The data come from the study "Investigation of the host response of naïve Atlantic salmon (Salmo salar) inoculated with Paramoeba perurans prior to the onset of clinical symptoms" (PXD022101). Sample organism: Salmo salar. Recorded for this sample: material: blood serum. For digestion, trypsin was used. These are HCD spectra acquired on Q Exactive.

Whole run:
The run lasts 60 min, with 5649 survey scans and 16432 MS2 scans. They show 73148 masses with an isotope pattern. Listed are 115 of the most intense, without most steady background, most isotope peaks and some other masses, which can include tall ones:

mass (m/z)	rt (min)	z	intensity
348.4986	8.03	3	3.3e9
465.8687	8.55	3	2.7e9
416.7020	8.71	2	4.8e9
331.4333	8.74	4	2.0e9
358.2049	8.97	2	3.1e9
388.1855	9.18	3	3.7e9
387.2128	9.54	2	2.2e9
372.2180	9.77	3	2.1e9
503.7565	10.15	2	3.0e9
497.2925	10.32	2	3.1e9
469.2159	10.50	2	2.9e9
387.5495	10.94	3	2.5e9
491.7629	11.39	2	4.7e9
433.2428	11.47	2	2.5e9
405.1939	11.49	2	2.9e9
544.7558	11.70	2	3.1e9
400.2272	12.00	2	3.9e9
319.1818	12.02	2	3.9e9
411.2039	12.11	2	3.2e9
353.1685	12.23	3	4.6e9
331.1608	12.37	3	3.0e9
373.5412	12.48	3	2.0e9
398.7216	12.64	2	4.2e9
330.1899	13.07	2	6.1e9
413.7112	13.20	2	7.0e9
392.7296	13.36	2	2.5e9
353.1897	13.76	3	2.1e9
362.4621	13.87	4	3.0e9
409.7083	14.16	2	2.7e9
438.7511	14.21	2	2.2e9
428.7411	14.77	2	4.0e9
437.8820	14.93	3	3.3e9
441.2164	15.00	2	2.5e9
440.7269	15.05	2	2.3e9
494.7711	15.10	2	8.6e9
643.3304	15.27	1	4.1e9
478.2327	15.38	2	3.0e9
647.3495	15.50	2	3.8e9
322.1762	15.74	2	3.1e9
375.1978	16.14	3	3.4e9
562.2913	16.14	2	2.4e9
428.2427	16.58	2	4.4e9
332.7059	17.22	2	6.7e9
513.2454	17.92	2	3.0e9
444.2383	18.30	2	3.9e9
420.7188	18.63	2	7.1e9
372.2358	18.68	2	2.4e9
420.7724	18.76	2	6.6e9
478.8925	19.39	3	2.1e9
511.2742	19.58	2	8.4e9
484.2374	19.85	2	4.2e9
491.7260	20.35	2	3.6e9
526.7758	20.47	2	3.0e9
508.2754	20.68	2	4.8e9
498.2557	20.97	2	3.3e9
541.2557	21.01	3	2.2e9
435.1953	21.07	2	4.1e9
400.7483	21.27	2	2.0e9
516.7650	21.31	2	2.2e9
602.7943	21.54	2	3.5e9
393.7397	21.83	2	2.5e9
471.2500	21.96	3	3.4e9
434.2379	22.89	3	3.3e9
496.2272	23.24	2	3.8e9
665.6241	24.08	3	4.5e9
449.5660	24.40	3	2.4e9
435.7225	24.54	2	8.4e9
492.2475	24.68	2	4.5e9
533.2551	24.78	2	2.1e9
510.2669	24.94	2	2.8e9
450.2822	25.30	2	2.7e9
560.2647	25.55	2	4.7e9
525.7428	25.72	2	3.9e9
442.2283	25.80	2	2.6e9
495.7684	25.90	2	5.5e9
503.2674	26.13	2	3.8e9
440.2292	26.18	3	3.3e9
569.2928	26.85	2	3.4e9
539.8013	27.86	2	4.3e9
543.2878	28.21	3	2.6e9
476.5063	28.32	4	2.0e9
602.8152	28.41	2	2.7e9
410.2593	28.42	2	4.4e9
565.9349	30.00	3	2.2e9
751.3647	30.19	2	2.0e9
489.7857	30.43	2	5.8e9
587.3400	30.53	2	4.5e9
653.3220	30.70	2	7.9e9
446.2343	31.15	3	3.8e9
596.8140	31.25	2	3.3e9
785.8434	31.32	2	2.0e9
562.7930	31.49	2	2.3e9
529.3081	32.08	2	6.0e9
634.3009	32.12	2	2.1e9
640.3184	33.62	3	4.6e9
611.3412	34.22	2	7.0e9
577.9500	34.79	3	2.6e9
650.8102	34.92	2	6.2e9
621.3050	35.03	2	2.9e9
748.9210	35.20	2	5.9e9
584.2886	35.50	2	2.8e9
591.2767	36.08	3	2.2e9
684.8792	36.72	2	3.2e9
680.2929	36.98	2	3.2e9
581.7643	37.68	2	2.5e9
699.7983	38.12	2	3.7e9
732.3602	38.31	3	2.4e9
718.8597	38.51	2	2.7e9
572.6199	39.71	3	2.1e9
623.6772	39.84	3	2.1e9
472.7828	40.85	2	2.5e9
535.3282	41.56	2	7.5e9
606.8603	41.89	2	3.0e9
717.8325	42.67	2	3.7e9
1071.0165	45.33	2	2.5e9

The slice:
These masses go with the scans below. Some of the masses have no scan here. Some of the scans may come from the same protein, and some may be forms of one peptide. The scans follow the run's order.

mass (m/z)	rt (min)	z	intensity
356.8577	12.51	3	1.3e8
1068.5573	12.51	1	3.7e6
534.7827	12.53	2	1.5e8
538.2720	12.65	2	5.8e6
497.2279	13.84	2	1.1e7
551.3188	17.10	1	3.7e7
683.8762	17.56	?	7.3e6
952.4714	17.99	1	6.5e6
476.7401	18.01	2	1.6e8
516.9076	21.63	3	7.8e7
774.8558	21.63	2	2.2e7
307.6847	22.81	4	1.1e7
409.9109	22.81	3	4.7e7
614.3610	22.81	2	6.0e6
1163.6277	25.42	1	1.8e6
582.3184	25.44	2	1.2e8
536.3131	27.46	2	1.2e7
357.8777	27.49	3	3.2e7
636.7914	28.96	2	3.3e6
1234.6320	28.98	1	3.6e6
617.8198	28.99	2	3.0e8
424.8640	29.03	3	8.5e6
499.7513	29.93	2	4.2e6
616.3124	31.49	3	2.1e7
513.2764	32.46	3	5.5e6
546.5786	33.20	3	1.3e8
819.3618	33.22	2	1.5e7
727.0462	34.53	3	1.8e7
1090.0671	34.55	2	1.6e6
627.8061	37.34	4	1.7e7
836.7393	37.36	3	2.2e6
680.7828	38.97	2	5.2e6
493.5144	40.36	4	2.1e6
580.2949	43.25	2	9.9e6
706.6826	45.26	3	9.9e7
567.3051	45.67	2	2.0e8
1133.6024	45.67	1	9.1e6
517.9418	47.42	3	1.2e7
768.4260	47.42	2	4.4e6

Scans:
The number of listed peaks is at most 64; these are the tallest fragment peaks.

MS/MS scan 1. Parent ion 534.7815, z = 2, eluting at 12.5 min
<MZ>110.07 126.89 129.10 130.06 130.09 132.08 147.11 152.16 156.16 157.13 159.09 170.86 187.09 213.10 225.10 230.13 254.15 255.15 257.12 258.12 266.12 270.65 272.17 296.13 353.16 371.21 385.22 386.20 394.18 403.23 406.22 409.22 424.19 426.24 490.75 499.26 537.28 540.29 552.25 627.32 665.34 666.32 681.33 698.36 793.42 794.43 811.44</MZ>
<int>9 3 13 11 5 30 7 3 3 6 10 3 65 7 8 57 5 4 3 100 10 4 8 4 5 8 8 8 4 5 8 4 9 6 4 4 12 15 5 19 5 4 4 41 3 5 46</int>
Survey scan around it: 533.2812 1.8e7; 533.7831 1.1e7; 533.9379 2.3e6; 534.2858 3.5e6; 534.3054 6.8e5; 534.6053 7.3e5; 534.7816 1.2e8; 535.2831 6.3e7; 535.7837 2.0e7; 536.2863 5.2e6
Marked peaks: y1 +K 147.11; y3 +QQ 403.23; y4 +H 540.29; y4(2+) 270.65; y5 +S 627.32; y6 +A 698.36; y7 +L 811.44; y7(2+) 406.22; y8(2+) +W 499.26; b2 +AW 258.12; b3 +L 371.21; y1-H2O 129.10; y1-NH3 130.09; y3-H2O 385.22; y3-NH3 386.20; y6-NH3 681.33; y8-NH3(2+) 490.75; a2 230.13; int SH 225.10; int QQ 257.12; int HQ 266.12; int ASH 296.13; int SHQ 353.16; int HQQ 394.18; int LASH 409.22; int ASHQ 424.19; immonium H 110.07; immonium W 159.09
Candidate sequences:
  AWLASHQQK: 99%

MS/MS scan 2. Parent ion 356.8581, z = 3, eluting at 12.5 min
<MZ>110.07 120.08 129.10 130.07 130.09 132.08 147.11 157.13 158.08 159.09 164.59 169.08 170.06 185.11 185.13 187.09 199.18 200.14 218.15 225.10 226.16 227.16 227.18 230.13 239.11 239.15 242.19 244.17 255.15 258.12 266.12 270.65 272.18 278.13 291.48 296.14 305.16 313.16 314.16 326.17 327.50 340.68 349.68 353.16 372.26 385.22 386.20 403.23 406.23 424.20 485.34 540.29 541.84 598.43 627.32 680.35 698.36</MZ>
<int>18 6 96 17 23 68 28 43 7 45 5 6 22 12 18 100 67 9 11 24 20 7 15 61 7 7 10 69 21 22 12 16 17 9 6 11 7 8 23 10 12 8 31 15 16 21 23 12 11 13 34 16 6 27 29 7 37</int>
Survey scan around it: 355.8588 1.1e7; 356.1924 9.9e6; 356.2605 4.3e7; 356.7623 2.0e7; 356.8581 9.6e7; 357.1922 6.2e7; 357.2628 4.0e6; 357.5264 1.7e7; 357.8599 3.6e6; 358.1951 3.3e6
The same neutral mass as scan 1, in a different charge state and at about the same time. Shared peaks include that scan's b2, y1, y3, y4, y4(2+), y5, y6 and y7(2+).
Marked peaks: y1 +K 147.11; y3 +QQ 403.23; y4 +H 540.29; y4(2+) 270.65; y5 +S 627.32; y5(2+) 314.16; y6 +A 698.36; y6(2+) 349.68; y7(2+) +L 406.23; b2 +AW 258.12; y1-H2O 129.10; y1-NH3 130.09; y3-H2O 385.22; y3-NH3 386.20; y5-H2O(2+) 305.16; y6-H2O 680.35; y6-H2O(2+) 340.68; a2 230.13; int ASH-H2O 278.13; int ASH 296.14; int SHQ 353.16; int ASHQ 424.20; immonium H 110.07; immonium W 159.09
Candidate sequences:
  AWLASHQQK: 99%

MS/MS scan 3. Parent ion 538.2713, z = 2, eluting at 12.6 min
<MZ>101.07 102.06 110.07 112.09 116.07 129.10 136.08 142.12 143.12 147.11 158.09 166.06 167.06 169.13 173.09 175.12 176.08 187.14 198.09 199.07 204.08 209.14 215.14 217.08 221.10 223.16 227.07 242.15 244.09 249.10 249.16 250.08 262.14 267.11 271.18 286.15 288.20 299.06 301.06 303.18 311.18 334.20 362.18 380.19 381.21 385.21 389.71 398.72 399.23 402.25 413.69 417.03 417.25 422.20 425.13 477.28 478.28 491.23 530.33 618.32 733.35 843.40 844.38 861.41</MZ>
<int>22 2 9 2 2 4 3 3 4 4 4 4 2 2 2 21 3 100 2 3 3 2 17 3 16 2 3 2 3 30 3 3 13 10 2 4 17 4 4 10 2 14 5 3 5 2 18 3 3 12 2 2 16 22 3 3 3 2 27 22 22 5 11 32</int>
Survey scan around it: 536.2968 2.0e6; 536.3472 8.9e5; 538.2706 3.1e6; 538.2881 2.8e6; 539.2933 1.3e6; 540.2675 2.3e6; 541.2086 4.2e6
Marked peaks: y1 +R 175.12; y2 +Q 303.18; y3 +V 402.25; y5 +SE 618.32; y6 +D 733.35; y7 +Q 861.41; b2 +TL 215.14; y1-NH3 158.09; y2-NH3 286.15; y7-H2O 843.40; y7-NH3 844.38; y7-H2O(2+) 422.20; a2 187.14; int SE-H2O 199.07; int SE 217.08; int LQ 242.15; int QD 244.09; immonium Q 101.07; immonium E 102.06; immonium R-NH3 112.09
Candidate sequences:
  TLQDSEVQR: 99%

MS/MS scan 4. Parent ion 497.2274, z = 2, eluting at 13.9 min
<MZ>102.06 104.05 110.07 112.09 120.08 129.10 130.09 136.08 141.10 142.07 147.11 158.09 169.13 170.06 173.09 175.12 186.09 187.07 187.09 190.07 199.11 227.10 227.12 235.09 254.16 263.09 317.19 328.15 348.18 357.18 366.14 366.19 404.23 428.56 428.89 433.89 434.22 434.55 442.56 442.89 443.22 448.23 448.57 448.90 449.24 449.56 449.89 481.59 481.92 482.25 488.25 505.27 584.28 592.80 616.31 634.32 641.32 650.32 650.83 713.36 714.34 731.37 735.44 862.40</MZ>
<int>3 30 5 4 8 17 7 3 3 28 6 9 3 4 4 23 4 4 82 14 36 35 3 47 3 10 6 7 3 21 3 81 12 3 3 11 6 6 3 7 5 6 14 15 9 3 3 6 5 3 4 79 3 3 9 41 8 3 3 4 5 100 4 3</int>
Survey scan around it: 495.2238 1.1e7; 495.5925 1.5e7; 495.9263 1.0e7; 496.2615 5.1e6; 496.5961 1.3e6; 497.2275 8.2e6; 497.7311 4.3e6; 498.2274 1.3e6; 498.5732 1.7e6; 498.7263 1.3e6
Marked peaks: y1 +R 175.12; y3 +AA 317.19; y4 +S 404.23; y5 +T 505.27; y6 +E 634.32; y7 +P 731.37; y7(2+) 366.19; y8 +M 862.40; b2 +MM 263.09; y1-NH3 158.09; y5-NH3 488.25; y6-H2O 616.31; y7-H2O 713.36; y7-NH3 714.34; y7-H2O(2+) 357.18; a2 235.09; int PE-CO 199.11; int PE 227.10; int PET 328.15; immonium E 102.06; immonium M 104.05; immonium R-NH3 112.09
Candidate sequences:
  MMPETSAAR: 99%

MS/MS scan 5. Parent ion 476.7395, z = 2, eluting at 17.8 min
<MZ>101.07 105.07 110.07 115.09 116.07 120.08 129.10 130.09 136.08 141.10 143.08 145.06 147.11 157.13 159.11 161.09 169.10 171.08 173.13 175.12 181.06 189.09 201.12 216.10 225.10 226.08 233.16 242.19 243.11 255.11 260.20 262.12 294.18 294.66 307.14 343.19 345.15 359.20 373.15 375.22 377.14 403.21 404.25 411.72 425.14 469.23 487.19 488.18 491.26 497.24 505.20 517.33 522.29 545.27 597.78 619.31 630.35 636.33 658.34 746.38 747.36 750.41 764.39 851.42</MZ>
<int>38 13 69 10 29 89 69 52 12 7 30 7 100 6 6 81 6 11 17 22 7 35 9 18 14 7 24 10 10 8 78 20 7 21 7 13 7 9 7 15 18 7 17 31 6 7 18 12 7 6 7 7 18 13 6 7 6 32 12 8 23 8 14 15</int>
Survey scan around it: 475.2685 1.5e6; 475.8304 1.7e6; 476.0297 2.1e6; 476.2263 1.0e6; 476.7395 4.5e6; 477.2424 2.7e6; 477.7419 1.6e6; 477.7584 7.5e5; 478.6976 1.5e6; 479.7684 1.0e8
Marked peaks: y1 +K 147.11; y2 +I 260.20; y3 +D 375.22; y4 +F 522.29; y5 +N 636.33; y6 +Q 764.39; y7 +S 851.42; b2 +TS 189.09; y1-H2O 129.10; y1-NH3 130.09; y2-H2O 242.19; y5-NH3 619.31; y6-H2O 746.38; y6-NH3 747.36; b2-H2O 171.08; a2 161.09; int SQ 216.10; int QN 243.11; int NF 262.12; int NFD 377.14; int QNFD 505.20; immonium Q 101.07; immonium F 120.08
Candidate sequences:
  TSQNFDIK: 99%

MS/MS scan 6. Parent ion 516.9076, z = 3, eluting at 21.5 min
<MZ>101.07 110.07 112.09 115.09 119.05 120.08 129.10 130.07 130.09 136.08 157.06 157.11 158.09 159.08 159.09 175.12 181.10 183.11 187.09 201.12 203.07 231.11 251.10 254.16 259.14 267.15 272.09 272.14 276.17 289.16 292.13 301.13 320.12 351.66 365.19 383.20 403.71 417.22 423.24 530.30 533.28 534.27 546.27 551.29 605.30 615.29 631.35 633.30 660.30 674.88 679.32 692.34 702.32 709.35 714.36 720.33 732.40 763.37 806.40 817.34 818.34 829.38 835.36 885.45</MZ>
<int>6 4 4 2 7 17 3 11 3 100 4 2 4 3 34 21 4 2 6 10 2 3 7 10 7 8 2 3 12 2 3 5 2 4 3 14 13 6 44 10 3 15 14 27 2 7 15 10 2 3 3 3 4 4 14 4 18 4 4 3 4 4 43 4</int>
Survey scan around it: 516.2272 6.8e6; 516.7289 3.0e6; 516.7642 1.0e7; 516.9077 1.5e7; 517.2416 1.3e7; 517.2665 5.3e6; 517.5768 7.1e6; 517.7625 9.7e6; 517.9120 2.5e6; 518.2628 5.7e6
Marked peaks: y1 +R 175.12; y2 +T 276.17; y3 +F 423.24; y4 +Q 551.29; y5 +Y 714.36; y6 +D 829.38; b2 +RP 254.16; b3 +E 383.20; b4 +Y 546.27; b5 +S 633.30; b6 +S 720.33; b7 +D 835.36; y1-H2O 157.11; y1-NH3 158.09; y2-NH3 259.14; y4-H2O 533.28; y4-NH3 534.27; y4-H2O(2+) 267.15; b3-H2O 365.19; b5-H2O 615.29; b6-H2O 702.32; b6-H2O(2+) 351.66; a5 605.30; a6 692.34; int SD 203.07; int YS 251.10; int YQ 292.13; immonium Q 101.07; immonium R-NH3 112.09; immonium F 120.08; immonium Y 136.08
Candidate sequences:
  RPEYSSDYQFTR: 99%
Probable second peptide in the scan: GGWTTIQNR (2+), giving y2 289.16; b3 301.13; y3 417.22; y4 530.30; y5 631.35; y6 732.40

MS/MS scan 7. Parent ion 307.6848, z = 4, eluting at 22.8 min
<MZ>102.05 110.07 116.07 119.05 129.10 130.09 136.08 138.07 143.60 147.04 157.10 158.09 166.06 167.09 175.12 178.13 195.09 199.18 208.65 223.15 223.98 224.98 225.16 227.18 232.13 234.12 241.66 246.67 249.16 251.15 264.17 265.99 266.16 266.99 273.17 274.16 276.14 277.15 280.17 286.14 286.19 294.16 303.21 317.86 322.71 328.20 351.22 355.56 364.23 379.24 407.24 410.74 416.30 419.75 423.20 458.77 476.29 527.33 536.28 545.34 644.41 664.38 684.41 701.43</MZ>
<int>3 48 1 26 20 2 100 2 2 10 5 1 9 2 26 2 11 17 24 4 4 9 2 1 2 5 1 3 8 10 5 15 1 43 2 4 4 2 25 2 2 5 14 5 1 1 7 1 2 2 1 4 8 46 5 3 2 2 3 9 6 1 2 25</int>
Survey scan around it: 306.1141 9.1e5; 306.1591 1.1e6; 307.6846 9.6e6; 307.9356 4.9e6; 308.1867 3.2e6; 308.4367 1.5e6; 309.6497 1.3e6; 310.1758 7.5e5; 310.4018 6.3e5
Marked peaks: y1 +R 175.12; y2 +K 303.21; y3 +L 416.30; y3(2+) 208.65; y4 +E 545.34; y4(2+) 273.17; y5 +V 644.41; y5(2+) 322.71; y6 +G 701.43; y6(2+) 351.22; y7(2+) +H 419.75; y7(3+) 280.17; y8(2+) +I 476.29; y8(3+) 317.86; y9(3+) +I 355.56; b2 +YI 277.15; y1-NH3 158.09; y2-NH3 286.19; y2-NH3(2+) 143.60; y4-H2O 527.33; y4-H2O(2+) 264.17; y6-NH3 684.41; y7-H2O(2+) 410.74; a2 249.16; int GV-CO 129.10; int GV 157.10; int HG-CO 167.09; int HG 195.09; int II-CO 199.18; int IH-CO 223.15; int II 227.18; int IH 251.15; int GVE 286.14; int HGV 294.16; int IIH 364.23; int IHGV 407.24; int HGVE 423.20; immonium E 102.05; immonium H 110.07; immonium Y 136.08
Candidate sequences:
  YIIHGVELKR: 99%

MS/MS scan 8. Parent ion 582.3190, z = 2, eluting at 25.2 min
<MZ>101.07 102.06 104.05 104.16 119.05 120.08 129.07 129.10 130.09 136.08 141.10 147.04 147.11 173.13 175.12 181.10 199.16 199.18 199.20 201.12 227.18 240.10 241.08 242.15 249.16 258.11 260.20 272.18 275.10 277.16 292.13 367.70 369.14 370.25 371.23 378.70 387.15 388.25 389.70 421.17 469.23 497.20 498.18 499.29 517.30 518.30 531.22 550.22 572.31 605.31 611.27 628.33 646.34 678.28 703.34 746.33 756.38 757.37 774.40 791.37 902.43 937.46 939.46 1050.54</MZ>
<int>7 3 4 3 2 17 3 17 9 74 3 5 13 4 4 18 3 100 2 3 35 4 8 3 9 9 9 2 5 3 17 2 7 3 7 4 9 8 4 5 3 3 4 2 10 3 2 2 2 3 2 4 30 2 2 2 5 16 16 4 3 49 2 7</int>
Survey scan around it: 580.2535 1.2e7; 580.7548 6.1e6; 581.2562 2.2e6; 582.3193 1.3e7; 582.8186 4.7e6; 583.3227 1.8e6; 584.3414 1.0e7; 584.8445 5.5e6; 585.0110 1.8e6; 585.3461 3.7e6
Marked peaks: y1 +K 147.11; y2 +L 260.20; y3 +Q 388.25; y4 +E 517.30; y5 +E 646.34; y6 +Q 774.40; y7 +Y 937.46; y7(2+) 469.23; y8 +L 1050.54; b2 +LL 227.18; b4 +YQ 518.30; y1-H2O 129.10; y1-NH3 130.09; y3-H2O 370.25; y3-NH3 371.23; y4-H2O 499.29; y5-H2O 628.33; y6-H2O 756.38; y6-NH3 757.37; y6-H2O(2+) 378.70; a2 199.18; int QE-H2O 240.10; int QL 242.15; int LY-CO 249.16; int QE 258.11; int LY 277.16; int YQ 292.13; int QEE-H2O 369.14; int QEE 387.15; int YQE 421.17; immonium Q 101.07; immonium E 102.06; immonium Y 136.08
Candidate sequences:
  LLYQEEQLK: 99%

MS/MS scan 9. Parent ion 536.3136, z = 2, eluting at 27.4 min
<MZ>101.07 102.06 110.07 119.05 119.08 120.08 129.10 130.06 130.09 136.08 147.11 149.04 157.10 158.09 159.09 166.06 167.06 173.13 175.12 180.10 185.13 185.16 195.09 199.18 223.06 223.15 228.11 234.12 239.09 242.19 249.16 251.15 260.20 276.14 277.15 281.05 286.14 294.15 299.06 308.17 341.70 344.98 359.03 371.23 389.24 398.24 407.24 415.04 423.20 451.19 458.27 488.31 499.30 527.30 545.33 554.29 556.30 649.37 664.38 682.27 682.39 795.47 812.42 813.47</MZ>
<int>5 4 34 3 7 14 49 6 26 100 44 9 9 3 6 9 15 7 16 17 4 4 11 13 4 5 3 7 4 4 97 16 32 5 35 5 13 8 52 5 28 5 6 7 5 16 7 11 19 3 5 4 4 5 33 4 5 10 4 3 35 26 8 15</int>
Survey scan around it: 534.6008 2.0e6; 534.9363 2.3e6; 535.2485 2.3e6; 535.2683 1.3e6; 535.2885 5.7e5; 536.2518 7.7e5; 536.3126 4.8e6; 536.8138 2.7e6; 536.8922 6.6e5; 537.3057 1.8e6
Compared with scan 7, this peptide measures about 156.10 Da lighter. The peaks in common include scan 7's b2. Moved by the same mass: that scan's y2 to 147.11 (y1 here), y3 to 260.20 (y2 here), y4 to 389.24 (y3 here), y5 to 488.31 (y4 here), y6 to 545.33 (y5 here).
Marked peaks: y1 +K 147.11; y2 +L 260.20; y3 +E 389.24; y4 +V 488.31; y5 +G 545.33; y6 +H 682.39; y6(2+) 341.70; y7 +I 795.47; y7(2+) 398.24; b2 +YI 277.15; b4 +IH 527.30; b7 +GVE 812.42; y1-H2O 129.10; y1-NH3 130.09; y2-H2O 242.19; y3-H2O 371.23; y6-H2O 664.38; a2 249.16; a4 499.30; int GV 157.10; int HG 195.09; int IH-CO 223.15; int IH 251.15; int GVE 286.14; int HGV 294.15; int IHG 308.17; int IHGV 407.24; int HGVE 423.20; immonium E 102.06; immonium H 110.07; immonium Y 136.08
Candidate sequences:
  YIIHGVELK: 99%

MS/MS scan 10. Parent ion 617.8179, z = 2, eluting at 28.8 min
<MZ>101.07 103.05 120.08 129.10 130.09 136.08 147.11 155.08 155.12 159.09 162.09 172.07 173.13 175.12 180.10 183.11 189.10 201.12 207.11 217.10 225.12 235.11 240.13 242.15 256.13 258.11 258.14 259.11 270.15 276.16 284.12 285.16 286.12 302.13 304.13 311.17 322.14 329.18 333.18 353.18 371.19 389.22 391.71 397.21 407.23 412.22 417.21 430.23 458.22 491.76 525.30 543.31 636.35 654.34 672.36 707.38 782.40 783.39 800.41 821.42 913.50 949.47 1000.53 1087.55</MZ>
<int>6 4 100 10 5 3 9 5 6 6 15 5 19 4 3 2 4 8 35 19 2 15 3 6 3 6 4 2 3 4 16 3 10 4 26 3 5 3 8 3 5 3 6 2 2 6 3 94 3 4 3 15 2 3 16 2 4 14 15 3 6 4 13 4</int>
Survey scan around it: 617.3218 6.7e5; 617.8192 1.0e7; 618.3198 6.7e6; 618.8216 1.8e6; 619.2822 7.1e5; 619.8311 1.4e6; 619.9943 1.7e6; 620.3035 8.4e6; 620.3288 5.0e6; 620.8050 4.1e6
Marked peaks: y1 +K 147.11; y2 +E 276.16; y3 +G 333.18; y4 +P 430.23; y5 +L 543.31; y6 +E 672.36; y7 +Q 800.41; y8 +L 913.50; y9 +S 1000.53; y10 +S 1087.55; b2 +FS 235.11; b3 +S 322.14; y1-H2O 129.10; y1-NH3 130.09; y2-H2O 258.14; y4-H2O 412.22; y5-H2O 525.30; y7-H2O 782.40; y7-NH3 783.39; y7-H2O(2+) 391.71; y9-H2O(2+) 491.76; b2-H2O 217.10; b3-H2O 304.13; b4-H2O 417.21; a2 207.11; int PG 155.08; int SL-CO 173.13; int SL-H2O 183.11; int SL 201.12; int LQ 242.15; int QE 258.11; int PGE 284.12; int SLQ-H2O 311.17; int SLQ 329.18; int LQE-H2O 353.18; int LQE 371.19; int ELPG 397.21; int SLQE 458.22; immonium Q 101.07; immonium F 120.08
Candidate sequences:
  FSSLQELPGEK: 99%

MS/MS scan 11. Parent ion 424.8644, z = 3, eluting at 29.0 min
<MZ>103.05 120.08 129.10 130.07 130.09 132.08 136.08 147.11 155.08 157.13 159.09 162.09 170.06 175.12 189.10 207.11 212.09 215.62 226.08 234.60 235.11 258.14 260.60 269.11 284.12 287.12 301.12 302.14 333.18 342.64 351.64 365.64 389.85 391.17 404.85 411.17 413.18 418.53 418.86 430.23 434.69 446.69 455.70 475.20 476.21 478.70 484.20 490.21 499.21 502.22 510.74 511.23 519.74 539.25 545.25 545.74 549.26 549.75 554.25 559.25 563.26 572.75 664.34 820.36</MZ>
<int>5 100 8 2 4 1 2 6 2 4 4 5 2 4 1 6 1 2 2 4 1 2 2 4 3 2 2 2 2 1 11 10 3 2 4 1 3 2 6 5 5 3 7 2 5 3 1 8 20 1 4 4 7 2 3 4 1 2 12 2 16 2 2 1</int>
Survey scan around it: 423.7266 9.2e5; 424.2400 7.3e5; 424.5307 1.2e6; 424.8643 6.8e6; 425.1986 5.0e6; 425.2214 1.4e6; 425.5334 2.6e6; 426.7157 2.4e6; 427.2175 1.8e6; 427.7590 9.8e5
Against scan 10, the neutral mass is about 37.95 Da heavier. Recurring here: scan 10's b2, y1, y3 and y4.
Marked peaks: y1 +K 147.11; y3 +GE 333.18; y4 +P 430.23; y4(2+) 215.62; y9(2+) 519.74; y10(2+) +S 563.26; b2 +FS 235.11; y1-H2O 129.10; y1-NH3 130.09; y2-H2O 258.14; y7-H2O 820.36; y7-NH3(2+) 411.17; y9-H2O(2+) 510.74; y9-NH3(2+) 511.23; y10-H2O(2+) 554.25; a2 207.11; parent-H2O(3+) 418.86; int PG 155.08; int PGE 284.12; immonium F 120.08
Candidate sequences:
  FSSLQELPGEK plus a calcium ion in place of two protons (+37.947 Da), site not determined: 90%

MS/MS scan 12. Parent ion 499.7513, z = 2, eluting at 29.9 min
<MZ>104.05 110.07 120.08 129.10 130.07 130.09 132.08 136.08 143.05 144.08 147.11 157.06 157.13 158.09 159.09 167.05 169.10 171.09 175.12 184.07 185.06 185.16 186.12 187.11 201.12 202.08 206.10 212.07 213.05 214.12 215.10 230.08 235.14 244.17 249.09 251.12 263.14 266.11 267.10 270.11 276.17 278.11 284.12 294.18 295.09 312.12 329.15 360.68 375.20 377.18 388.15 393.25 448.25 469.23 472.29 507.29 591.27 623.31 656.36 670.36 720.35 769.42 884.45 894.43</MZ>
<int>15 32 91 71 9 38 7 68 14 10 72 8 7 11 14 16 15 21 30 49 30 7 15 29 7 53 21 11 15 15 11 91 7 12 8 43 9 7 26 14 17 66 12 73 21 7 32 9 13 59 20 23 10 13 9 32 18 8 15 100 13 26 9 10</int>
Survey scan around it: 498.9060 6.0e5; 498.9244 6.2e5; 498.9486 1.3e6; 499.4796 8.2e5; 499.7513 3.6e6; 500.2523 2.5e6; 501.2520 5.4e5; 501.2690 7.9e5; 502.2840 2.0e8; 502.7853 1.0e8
Marked peaks: y1 +K 147.11; y2 +F 294.18; y3 +V 393.25; y4 +N 507.29; y5 +Y 670.36; y6 +V 769.42; y7 +D 884.45; b2 +ND 230.08; b3 +V 329.15; y1-H2O 129.10; y1-NH3 130.09; y2-H2O 276.17; b2-H2O 212.07; b2-NH3 213.05; b3-NH3 312.12; a2 202.08; int NV-CO 186.12; int DV-CO 187.11; int NV 214.12; int DV 215.10; int VY-CO 235.14; int VY 263.14; int YN 278.11; int VYN 377.18; immonium F 120.08; immonium Y 136.08
Candidate sequences:
  NDVYNVFK: 99%

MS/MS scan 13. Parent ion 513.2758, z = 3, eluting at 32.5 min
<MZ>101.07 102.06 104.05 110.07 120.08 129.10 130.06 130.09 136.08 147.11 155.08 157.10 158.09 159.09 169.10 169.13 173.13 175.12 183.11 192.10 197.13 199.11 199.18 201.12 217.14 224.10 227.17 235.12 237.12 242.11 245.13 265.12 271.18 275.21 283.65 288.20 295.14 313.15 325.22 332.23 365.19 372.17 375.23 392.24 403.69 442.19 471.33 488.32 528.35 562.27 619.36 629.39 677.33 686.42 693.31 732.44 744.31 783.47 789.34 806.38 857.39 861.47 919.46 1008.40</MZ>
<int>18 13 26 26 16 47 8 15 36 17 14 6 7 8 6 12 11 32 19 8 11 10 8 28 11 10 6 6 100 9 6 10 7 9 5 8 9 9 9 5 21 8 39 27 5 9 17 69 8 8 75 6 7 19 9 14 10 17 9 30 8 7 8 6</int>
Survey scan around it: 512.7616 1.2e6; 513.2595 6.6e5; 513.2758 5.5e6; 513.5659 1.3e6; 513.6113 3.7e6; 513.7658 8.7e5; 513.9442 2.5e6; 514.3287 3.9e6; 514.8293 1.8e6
Marked peaks: y1 +R 175.12; y2 +L 288.20; y3 +S 375.23; y4 +L 488.32; y5 +M 619.36; y6 +L 732.44; b3 +LNH 365.19; b6 +PSQ 677.33; b7 +E 806.38; b7(2+) 403.69; b8 +L 919.46; y1-NH3 158.09; y2-NH3 271.18; b7-NH3 789.34; int PSQ-H2O 295.14; int PSQ 313.15; int PSQE 442.19; immonium Q 101.07; immonium E 102.06; immonium M 104.05; immonium H 110.07
Candidate sequences:
  LNHPSQELMLSLR: 99%

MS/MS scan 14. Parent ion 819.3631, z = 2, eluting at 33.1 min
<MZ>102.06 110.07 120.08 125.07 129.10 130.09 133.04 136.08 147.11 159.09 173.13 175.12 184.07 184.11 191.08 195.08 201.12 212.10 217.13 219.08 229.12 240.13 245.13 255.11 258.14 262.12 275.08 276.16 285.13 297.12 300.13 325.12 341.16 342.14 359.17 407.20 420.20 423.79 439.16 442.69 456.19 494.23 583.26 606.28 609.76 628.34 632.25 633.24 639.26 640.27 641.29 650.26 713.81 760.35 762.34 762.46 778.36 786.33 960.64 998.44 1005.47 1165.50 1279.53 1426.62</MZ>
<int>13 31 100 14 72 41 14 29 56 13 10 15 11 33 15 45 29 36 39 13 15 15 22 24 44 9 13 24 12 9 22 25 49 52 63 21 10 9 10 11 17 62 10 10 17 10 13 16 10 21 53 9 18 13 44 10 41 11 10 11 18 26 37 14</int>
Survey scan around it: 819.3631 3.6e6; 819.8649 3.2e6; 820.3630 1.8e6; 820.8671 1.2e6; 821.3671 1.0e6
Marked peaks: y1 +K 147.11; y2 +E 276.16; y3 +M 407.20; y4 +S 494.23; y5 +F 641.29; y6 +H 778.36; y8 +NL 1005.47; y9 +C(cam) 1165.50; y9(2+) 583.26; y10 +N 1279.53; y10(2+) 640.27; y11 +F 1426.62; y11(2+) 713.81; y12(2+) +P 762.34; b2 +NP 212.10; b3 +F 359.17; b5 +NC(cam) 633.24; y1-H2O 129.10; y1-NH3 130.09; y2-H2O 258.14; y6-H2O 760.35; b2-NH3 195.08; b3-H2O 341.16; b3-NH3 342.14; b4-NH3 456.19; a2 184.11; int SM-CO 191.08; int PF-CO 217.13; int SM 219.08; int PF 245.13; int FN 262.12; int NC(cam) 275.08; int HF 285.13; immonium E 102.06; immonium H 110.07; immonium F 120.08; immonium C(cam) 133.04
Candidate sequences:
  NPFNC(cam)NLHFSMEK: 99%

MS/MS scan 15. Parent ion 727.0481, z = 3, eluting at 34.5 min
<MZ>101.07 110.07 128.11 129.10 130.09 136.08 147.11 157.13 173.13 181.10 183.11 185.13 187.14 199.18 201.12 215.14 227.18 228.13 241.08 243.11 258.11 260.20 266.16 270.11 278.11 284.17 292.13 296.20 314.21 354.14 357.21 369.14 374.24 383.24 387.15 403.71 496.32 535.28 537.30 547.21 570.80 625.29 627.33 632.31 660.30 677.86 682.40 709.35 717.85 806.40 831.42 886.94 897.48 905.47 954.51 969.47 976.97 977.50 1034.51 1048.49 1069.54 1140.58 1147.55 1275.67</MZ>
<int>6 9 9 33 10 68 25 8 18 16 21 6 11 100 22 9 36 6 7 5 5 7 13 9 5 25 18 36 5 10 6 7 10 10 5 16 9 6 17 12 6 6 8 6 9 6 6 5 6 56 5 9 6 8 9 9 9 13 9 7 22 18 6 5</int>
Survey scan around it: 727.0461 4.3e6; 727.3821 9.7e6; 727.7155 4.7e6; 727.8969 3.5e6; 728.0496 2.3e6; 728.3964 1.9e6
Compared with scan 8, the neutral mass is about 1015.50 Da heavier. Shared peaks include that scan's b2, y1 and y2. Moved by the same mass, divided by the ion's charge: that scan's y7(2+) to 976.97 (y16(2+) here).
Marked peaks: y1 +K 147.11; y2 +I 260.20; y3 +N 374.24; y4 +Y 537.30; y6 +GD 709.35; y7 +P 806.40; y7(2+) 403.71; y8 +V 905.47; y9 +E 1034.51; y14(2+) 831.42; y16(2+) +YQ 976.97; b2 +LL 227.18; y1-H2O 129.10; y1-NH3 130.09; y3-NH3 357.21; y15-NH3(2+) 886.94; a2 199.18; int NI 228.13; int QE 258.11; int PGD 270.11; int YN 278.11; int YQ 292.13; int QEE-H2O 369.14; int QEE 387.15; int PGDYN 547.21; int PGDYNI 660.30; immonium Q 101.07; immonium Y 136.08
Candidate sequences:
  LLYQEEQLKEVPGDYNIK: 99%

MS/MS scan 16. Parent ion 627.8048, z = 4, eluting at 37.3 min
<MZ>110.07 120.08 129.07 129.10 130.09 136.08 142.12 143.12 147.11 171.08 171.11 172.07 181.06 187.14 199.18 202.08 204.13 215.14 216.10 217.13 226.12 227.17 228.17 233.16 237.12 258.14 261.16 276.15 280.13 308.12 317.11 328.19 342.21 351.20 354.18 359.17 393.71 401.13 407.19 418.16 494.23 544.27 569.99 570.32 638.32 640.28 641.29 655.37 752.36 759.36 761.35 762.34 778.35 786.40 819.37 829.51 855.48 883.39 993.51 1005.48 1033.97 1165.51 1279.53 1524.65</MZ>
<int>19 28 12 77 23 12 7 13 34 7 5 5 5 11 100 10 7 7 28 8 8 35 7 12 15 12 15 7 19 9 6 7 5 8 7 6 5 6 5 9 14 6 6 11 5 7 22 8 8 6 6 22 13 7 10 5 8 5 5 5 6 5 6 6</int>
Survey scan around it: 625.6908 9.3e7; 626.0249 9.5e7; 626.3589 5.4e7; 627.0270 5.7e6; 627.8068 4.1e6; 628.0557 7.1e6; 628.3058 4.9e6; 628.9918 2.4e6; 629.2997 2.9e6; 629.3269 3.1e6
Relative to scan 14, the neutral mass is about 870.48 Da heavier. Shared peaks include scan 14's y4, y5, y6, y8, y9, y10, y10(2+) and y12(2+).
Marked peaks: y1 +K 147.11; y2 +E 276.15; y3 +M 407.19; y4 +S 494.23; y5 +F 641.29; y6 +H 778.35; y8 +NL 1005.48; y9 +C(cam) 1165.51; y10 +N 1279.53; y10(2+) 640.28; y12(2+) +PF 762.34; y13(2+) +N 819.37; y14(2+) +K 883.39; y17(2+) +SDV 1033.97; y19(3+) +TN 761.35; b2 +IL 227.17; b13(2+) 752.36; y1-H2O 129.10; y1-NH3 130.09; y2-H2O 258.14; a2 199.18; int LT-CO 187.14; int NS 202.08; int LT 215.14; int TN 216.10; int NSD 317.11; int VKN 342.21; int NPF 359.17; int TNSD 418.16; immonium H 110.07; immonium F 120.08
Candidate sequences:
  ILTNSDVKNPFNC(cam)NLHFSMEK: 99%

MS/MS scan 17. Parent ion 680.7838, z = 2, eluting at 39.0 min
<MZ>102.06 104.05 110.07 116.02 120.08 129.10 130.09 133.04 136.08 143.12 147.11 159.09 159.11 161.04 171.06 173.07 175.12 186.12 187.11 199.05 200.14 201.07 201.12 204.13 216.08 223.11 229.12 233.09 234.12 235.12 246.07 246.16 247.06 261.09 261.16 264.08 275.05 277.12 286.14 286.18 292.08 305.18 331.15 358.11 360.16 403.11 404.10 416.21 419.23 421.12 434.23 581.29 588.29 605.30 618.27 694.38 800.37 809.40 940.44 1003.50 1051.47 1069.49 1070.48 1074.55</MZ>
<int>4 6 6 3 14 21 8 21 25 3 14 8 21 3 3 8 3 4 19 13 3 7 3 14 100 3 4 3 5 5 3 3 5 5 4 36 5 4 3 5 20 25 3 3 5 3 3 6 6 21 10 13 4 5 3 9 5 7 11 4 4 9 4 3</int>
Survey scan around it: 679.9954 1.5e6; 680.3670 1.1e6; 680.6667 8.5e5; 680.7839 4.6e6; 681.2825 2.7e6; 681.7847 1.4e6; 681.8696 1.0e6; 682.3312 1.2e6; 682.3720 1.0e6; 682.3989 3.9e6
Marked peaks: none
Candidate sequences: no peptide assigned
A peptide near this m/z would explain some peaks: C(cam)MEMNLFETGK (2+), giving y1 147.11; y2 204.13; b2 292.08; y3 305.18; b3 421.12; y4 434.23; y5 581.29; y6 694.38

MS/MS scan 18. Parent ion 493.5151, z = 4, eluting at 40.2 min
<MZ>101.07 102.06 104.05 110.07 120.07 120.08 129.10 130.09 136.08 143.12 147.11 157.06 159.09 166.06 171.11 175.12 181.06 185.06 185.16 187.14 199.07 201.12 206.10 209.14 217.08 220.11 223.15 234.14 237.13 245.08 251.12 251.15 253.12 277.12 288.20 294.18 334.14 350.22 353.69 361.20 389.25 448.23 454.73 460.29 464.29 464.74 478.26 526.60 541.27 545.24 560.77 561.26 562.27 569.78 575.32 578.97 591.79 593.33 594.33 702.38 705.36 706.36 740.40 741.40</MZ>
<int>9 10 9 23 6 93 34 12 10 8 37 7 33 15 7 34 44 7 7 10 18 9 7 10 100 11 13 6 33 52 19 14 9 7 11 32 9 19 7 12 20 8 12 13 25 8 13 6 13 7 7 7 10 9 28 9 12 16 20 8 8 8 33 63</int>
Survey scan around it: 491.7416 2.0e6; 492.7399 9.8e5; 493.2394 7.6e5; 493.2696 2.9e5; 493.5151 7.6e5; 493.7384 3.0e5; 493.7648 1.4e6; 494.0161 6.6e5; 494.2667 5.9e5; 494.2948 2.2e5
Marked peaks: y1 +R 175.12; y2 +L 288.20; y3 +T 389.25; y4 +A 460.29; y6 +NQ 702.38; y9(2+) +ILD(k) 541.27; y10(2+) +T 591.79; b2 +VH 237.13; b3 +L 350.22; a2 209.14; immonium Q 101.07; immonium H 110.07
Candidate sequences:
  VHLPQTITILDNQATLR and a potassium ion in place of a proton (+37.956 Da), position not fixed by the fragments: 90%

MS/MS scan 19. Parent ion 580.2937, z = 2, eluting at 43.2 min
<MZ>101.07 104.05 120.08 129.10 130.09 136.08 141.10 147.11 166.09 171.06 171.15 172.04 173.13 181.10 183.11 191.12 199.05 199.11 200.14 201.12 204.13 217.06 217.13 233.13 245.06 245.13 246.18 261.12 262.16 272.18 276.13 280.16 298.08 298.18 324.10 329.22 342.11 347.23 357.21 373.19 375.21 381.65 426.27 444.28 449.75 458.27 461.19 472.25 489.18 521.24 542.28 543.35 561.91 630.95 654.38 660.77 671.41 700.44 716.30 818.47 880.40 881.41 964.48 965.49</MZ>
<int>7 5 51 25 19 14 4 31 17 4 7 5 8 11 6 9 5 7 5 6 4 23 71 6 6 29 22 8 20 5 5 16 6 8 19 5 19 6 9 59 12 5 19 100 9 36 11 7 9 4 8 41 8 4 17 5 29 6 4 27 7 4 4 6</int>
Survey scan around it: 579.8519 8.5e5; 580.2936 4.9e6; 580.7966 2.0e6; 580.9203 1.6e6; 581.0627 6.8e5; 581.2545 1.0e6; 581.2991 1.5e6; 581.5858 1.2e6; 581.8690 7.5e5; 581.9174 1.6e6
Marked peaks: y1 +K 147.11; y2 +V 246.18; y3 +T 347.23; y4 +P 444.28; y5 +V 543.35; y5(2+) 272.18; y6 +Q 671.41; y7 +F 818.47; y8(2+) +P 458.27; b2 +C(pyrocam)T 245.06; b3 +P 342.11; b4 +F 489.18; b6 +QV 716.30; y1-H2O 129.10; y1-NH3 130.09; y3-H2O 329.22; y4-H2O 426.27; y6-NH3 654.38; y8-NH3(2+) 449.75; b3-H2O 324.10; a2 217.06; a4 461.19; int TV-CO 173.13; int TP-H2O 181.10; int TV-H2O 183.11; int TP 199.11; int TV 201.12; int PF-CO 217.13; int PF 245.13; int FQ 276.13; int VPT-H2O 280.16; int VPT 298.18; int PFQ 373.19; int FQV 375.21; immonium Q 101.07; immonium F 120.08
Candidate sequences:
  C(pyrocam)TPFQVPTVK: 75%

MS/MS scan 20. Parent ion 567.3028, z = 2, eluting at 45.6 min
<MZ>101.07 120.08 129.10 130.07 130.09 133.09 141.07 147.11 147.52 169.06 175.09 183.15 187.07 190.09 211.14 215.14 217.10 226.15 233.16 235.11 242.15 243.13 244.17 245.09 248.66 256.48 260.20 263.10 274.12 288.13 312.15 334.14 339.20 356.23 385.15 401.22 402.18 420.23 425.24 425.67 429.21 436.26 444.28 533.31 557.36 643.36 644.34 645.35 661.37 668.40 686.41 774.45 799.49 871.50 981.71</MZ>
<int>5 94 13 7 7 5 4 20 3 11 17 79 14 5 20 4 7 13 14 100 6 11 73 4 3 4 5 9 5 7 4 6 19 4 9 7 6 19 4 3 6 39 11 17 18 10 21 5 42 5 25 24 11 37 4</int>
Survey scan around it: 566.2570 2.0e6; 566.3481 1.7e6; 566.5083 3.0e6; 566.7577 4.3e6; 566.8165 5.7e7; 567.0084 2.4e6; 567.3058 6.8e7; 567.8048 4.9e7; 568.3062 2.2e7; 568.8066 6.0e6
Marked peaks: y1 +K 147.11; y2 +L 260.20; y3 +C(cam) 420.23; y4 +L 533.31; y5 +Q 661.37; y6 +I 774.45; y7 +P 871.50; y7(2+) 436.26; b2 +DF 263.10; y1-H2O 129.10; y1-NH3 130.09; y5-NH3 644.34; b2-H2O 245.09; a2 235.11; int PI-CO 183.15; int PI 211.14; int IQ 242.15; int LC(cam) 274.12; int PIQ 339.20; int QLC(cam) 402.18; immonium Q 101.07; immonium F 120.08
Candidate sequences:
  DFPIQLC(cam)LK: 99%

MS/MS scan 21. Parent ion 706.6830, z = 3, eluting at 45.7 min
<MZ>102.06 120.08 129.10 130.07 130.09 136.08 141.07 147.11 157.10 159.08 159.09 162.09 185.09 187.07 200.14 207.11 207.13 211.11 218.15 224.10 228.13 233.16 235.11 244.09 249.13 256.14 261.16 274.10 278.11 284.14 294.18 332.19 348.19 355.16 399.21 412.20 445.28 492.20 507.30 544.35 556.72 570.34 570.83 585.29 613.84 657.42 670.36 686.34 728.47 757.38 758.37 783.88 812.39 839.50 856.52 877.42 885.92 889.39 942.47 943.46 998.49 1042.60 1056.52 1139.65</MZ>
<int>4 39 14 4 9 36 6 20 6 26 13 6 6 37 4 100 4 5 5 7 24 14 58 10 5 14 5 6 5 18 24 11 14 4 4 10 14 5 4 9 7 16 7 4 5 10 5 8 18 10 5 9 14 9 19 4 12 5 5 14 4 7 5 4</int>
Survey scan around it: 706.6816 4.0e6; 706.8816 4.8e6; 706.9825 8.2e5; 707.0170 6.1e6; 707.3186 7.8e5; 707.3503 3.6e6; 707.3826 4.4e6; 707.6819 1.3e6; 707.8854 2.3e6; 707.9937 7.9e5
Relative to scan 12, the neutral mass is about 1119.54 Da heavier. The peaks in common include that scan's y1, y2, y4 and y5.
Marked peaks: y1 +K 147.11; y2 +F 294.18; y4 +NV 507.30; y5 +Y 670.36; y8 +NDV 998.49; y13(2+) 783.88; y14(2+) +G 812.39; y15(2+) +F 885.92; y16(2+) +L 942.47; b2 +SF 235.11; b3 +L 348.19; b8 877.42; y1-H2O 129.10; y1-NH3 130.09; a2 207.11; int FL-CO 233.16; int FL 261.16; int YN 278.11; immonium F 120.08; immonium Y 136.08
Candidate sequences:
  SFLFGPNNDKNDVYNVFK: 99%

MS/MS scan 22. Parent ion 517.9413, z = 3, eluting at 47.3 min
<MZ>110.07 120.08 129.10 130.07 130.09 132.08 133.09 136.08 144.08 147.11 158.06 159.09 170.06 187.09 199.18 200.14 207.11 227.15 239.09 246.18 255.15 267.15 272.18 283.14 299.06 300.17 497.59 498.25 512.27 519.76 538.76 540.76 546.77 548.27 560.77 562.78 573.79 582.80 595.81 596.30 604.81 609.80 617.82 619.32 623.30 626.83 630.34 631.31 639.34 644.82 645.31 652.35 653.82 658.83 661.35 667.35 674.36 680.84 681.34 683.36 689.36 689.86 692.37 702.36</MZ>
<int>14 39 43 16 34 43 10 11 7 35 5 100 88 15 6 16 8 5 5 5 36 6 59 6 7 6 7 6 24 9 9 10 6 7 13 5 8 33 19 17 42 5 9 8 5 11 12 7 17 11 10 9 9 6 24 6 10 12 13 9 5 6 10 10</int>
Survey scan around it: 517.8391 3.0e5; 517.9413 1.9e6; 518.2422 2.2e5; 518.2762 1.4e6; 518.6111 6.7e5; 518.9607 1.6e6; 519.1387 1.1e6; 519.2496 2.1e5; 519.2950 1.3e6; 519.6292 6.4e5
Marked peaks: y1 +K 147.11; y2 +V 246.18; y10(2+) 519.76; y12(2+) +LT 626.83; y13(2+) +I 683.36; b2 +WI 300.17; y1-H2O 129.10; y1-NH3 130.09; y12-H2O(2+) 617.82; y13-H2O(2+) 674.36; a2 272.18; parent-NH3(3+) 512.27; immonium W 159.09
Candidate sequences:
  WILTPTALGEVSVK with a calcium ion in place of two protons (+37.947 Da); the site is not settled: 40%

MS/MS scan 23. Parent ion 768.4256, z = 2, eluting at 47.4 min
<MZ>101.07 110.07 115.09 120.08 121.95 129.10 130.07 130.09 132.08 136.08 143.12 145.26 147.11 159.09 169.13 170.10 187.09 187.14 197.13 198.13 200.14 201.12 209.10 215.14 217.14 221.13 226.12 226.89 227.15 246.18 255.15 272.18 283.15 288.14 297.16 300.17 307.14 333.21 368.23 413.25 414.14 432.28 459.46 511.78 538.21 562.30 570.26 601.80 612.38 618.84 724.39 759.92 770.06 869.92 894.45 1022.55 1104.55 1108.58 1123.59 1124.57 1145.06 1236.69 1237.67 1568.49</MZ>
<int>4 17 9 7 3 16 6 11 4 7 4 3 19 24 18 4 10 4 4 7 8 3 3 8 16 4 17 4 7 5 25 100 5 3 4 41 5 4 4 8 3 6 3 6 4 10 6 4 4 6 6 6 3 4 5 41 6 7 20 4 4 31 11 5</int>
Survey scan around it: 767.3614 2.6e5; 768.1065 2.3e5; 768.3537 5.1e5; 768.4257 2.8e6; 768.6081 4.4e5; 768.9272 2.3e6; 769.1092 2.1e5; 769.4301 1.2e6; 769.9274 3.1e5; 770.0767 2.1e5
Marked peaks: y1 +K 147.11; y2 +V 246.18; y3 +S 333.21; y4 +V 432.28; y10 1022.55; y10(2+) 511.78; y11 +T 1123.59; y11(2+) 562.30; y12 +L 1236.69; y12(2+) 618.84; b2 +WI 300.17; b3 +L 413.25; b10 1104.55; y1-H2O 129.10; y1-NH3 130.09; a2 272.18; parent-NH3(2+) 759.92; int LT-CO 187.14; int LT-H2O 197.13; int LT 215.14; immonium W 159.09
Candidate sequences:
  WILTPTALGEVSVK, carrying a sodium ion in place of a proton (+21.982 Da) at an undetermined site: 90%

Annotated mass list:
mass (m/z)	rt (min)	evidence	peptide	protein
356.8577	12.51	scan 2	AWLASHQQK	a variant or close relative of Alpha-2-macroglobulin isoform X1 (A0ABM3FAX4)
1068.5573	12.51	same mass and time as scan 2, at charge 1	AWLASHQQK	a variant or close relative of Alpha-2-macroglobulin isoform X1 (A0ABM3FAX4)
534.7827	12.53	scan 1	AWLASHQQK	a variant or close relative of Alpha-2-macroglobulin isoform X1 (A0ABM3FAX4)
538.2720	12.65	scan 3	TLQDSEVQR	Vitamin K-dependent protein S isoform X1 (A0A1S3SYC9)
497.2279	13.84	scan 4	MMPETSAAR	Alpha-2-macroglobulin isoform X1 (A0ABM3FAX4)
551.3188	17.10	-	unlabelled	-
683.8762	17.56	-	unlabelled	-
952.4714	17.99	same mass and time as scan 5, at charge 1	TSQNFDIK	Alpha-2-macroglobulin isoform X1 (A0ABM3FAX4)
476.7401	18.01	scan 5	TSQNFDIK	Alpha-2-macroglobulin isoform X1 (A0ABM3FAX4)
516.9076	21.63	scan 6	RPEYSSDYQFTR	Alpha-2-macroglobulin isoform X1 (A0ABM3FAX4)
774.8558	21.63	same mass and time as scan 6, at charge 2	RPEYSSDYQFTR	Alpha-2-macroglobulin isoform X1 (A0ABM3FAX4)
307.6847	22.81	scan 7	YIIHGVELKR	Alpha-2-macroglobulin isoform X1 (A0ABM3FAX4)
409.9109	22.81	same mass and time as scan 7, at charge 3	YIIHGVELKR	Alpha-2-macroglobulin isoform X1 (A0ABM3FAX4)
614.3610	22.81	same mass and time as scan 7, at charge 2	YIIHGVELKR	Alpha-2-macroglobulin isoform X1 (A0ABM3FAX4)
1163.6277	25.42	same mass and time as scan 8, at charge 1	LLYQEEQLK	a variant or close relative of Alpha-2-macroglobulin isoform X1 (A0ABM3FAX4)
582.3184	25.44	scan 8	LLYQEEQLK	a variant or close relative of Alpha-2-macroglobulin isoform X1 (A0ABM3FAX4)
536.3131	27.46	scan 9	YIIHGVELK	Alpha-2-macroglobulin isoform X1 (A0ABM3FAX4)
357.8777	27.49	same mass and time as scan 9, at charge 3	YIIHGVELK	Alpha-2-macroglobulin isoform X1 (A0ABM3FAX4)
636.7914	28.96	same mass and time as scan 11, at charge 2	FSSLQELPGEK and a calcium ion in place of two protons (+37.947 Da), position not fixed by the fragments	Alpha-2-macroglobulin isoform X1 (A0ABM3FAX4)
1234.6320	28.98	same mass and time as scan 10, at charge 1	FSSLQELPGEK	Alpha-2-macroglobulin isoform X1 (A0ABM3FAX4)
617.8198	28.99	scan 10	FSSLQELPGEK	Alpha-2-macroglobulin isoform X1 (A0ABM3FAX4)
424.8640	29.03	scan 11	FSSLQELPGEK plus a calcium ion in place of two protons (+37.947 Da), site not determined	Alpha-2-macroglobulin isoform X1 (A0ABM3FAX4)
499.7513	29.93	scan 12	NDVYNVFK	a variant or close relative of Alpha-2-macroglobulin isoform X1 (A0ABM3FAX4)
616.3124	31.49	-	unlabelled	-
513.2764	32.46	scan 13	LNHPSQELMLSLR	Vitamin K-dependent protein S isoform X1 (A0A1S3SYC9)
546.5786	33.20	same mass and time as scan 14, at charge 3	NPFNC(cam)NLHFSMEK	a variant or close relative of Alpha-2-macroglobulin isoform X1 (A0ABM3FAX4)
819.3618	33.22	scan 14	NPFNC(cam)NLHFSMEK	a variant or close relative of Alpha-2-macroglobulin isoform X1 (A0ABM3FAX4)
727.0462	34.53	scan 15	LLYQEEQLKEVPGDYNIK	a variant or close relative of Alpha-2-macroglobulin isoform X1 (A0ABM3FAX4)
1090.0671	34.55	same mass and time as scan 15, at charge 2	LLYQEEQLKEVPGDYNIK	a variant or close relative of Alpha-2-macroglobulin isoform X1 (A0ABM3FAX4)
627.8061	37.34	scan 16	ILTNSDVKNPFNC(cam)NLHFSMEK	a variant or close relative of Alpha-2-macroglobulin isoform X1 (A0ABM3FAX4)
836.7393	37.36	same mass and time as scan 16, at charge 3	ILTNSDVKNPFNC(cam)NLHFSMEK	a variant or close relative of Alpha-2-macroglobulin isoform X1 (A0ABM3FAX4)
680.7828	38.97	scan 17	unlabelled	-
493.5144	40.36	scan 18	VHLPQTITILDNQATLR, carrying a potassium ion in place of a proton (+37.956 Da) at an undetermined site	a variant or close relative of Alpha-2-macroglobulin isoform X1 (A0ABM3FAX4)
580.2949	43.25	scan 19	C(pyrocam)TPFQVPTVK (uncertain)	a variant or close relative of Alpha-2-macroglobulin isoform X1 (A0ABM3FAX4), if the peptide is right
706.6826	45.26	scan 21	SFLFGPNNDKNDVYNVFK	a variant or close relative of Alpha-2-macroglobulin isoform X1 (A0ABM3FAX4)
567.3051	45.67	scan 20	DFPIQLC(cam)LK	Alpha-2-macroglobulin isoform X1 (A0ABM3FAX4)
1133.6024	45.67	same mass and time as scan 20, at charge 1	DFPIQLC(cam)LK	Alpha-2-macroglobulin isoform X1 (A0ABM3FAX4)
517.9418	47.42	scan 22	WILTPTALGEVSVK with a calcium ion in place of two protons (+37.947 Da); the site is not settled (only a guess)	Alpha-2-macroglobulin isoform X1 (A0ABM3FAX4), if the peptide is right
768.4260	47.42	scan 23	WILTPTALGEVSVK with a sodium ion in place of a proton (+21.982 Da); the site is not settled	Alpha-2-macroglobulin isoform X1 (A0ABM3FAX4)

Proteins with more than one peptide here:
- Scans 1, 2, 4, 5, 6, 7, 8, 9, 10, 11, 12, 14, 15, 16, 18, 20, 21 and 23: 16 peptides of Alpha-2-macroglobulin isoform X1 (LOC106612540, A0ABM3FAX4) or of its close relatives. Scans 19 and 22 may belong here too.
- Scans 3 and 13: 2 peptides of Vitamin K-dependent protein S isoform X1 (LOC106612582, A0A1S3SYC9). These scans cover residues 227-235 and 302-314 of its 428 residues.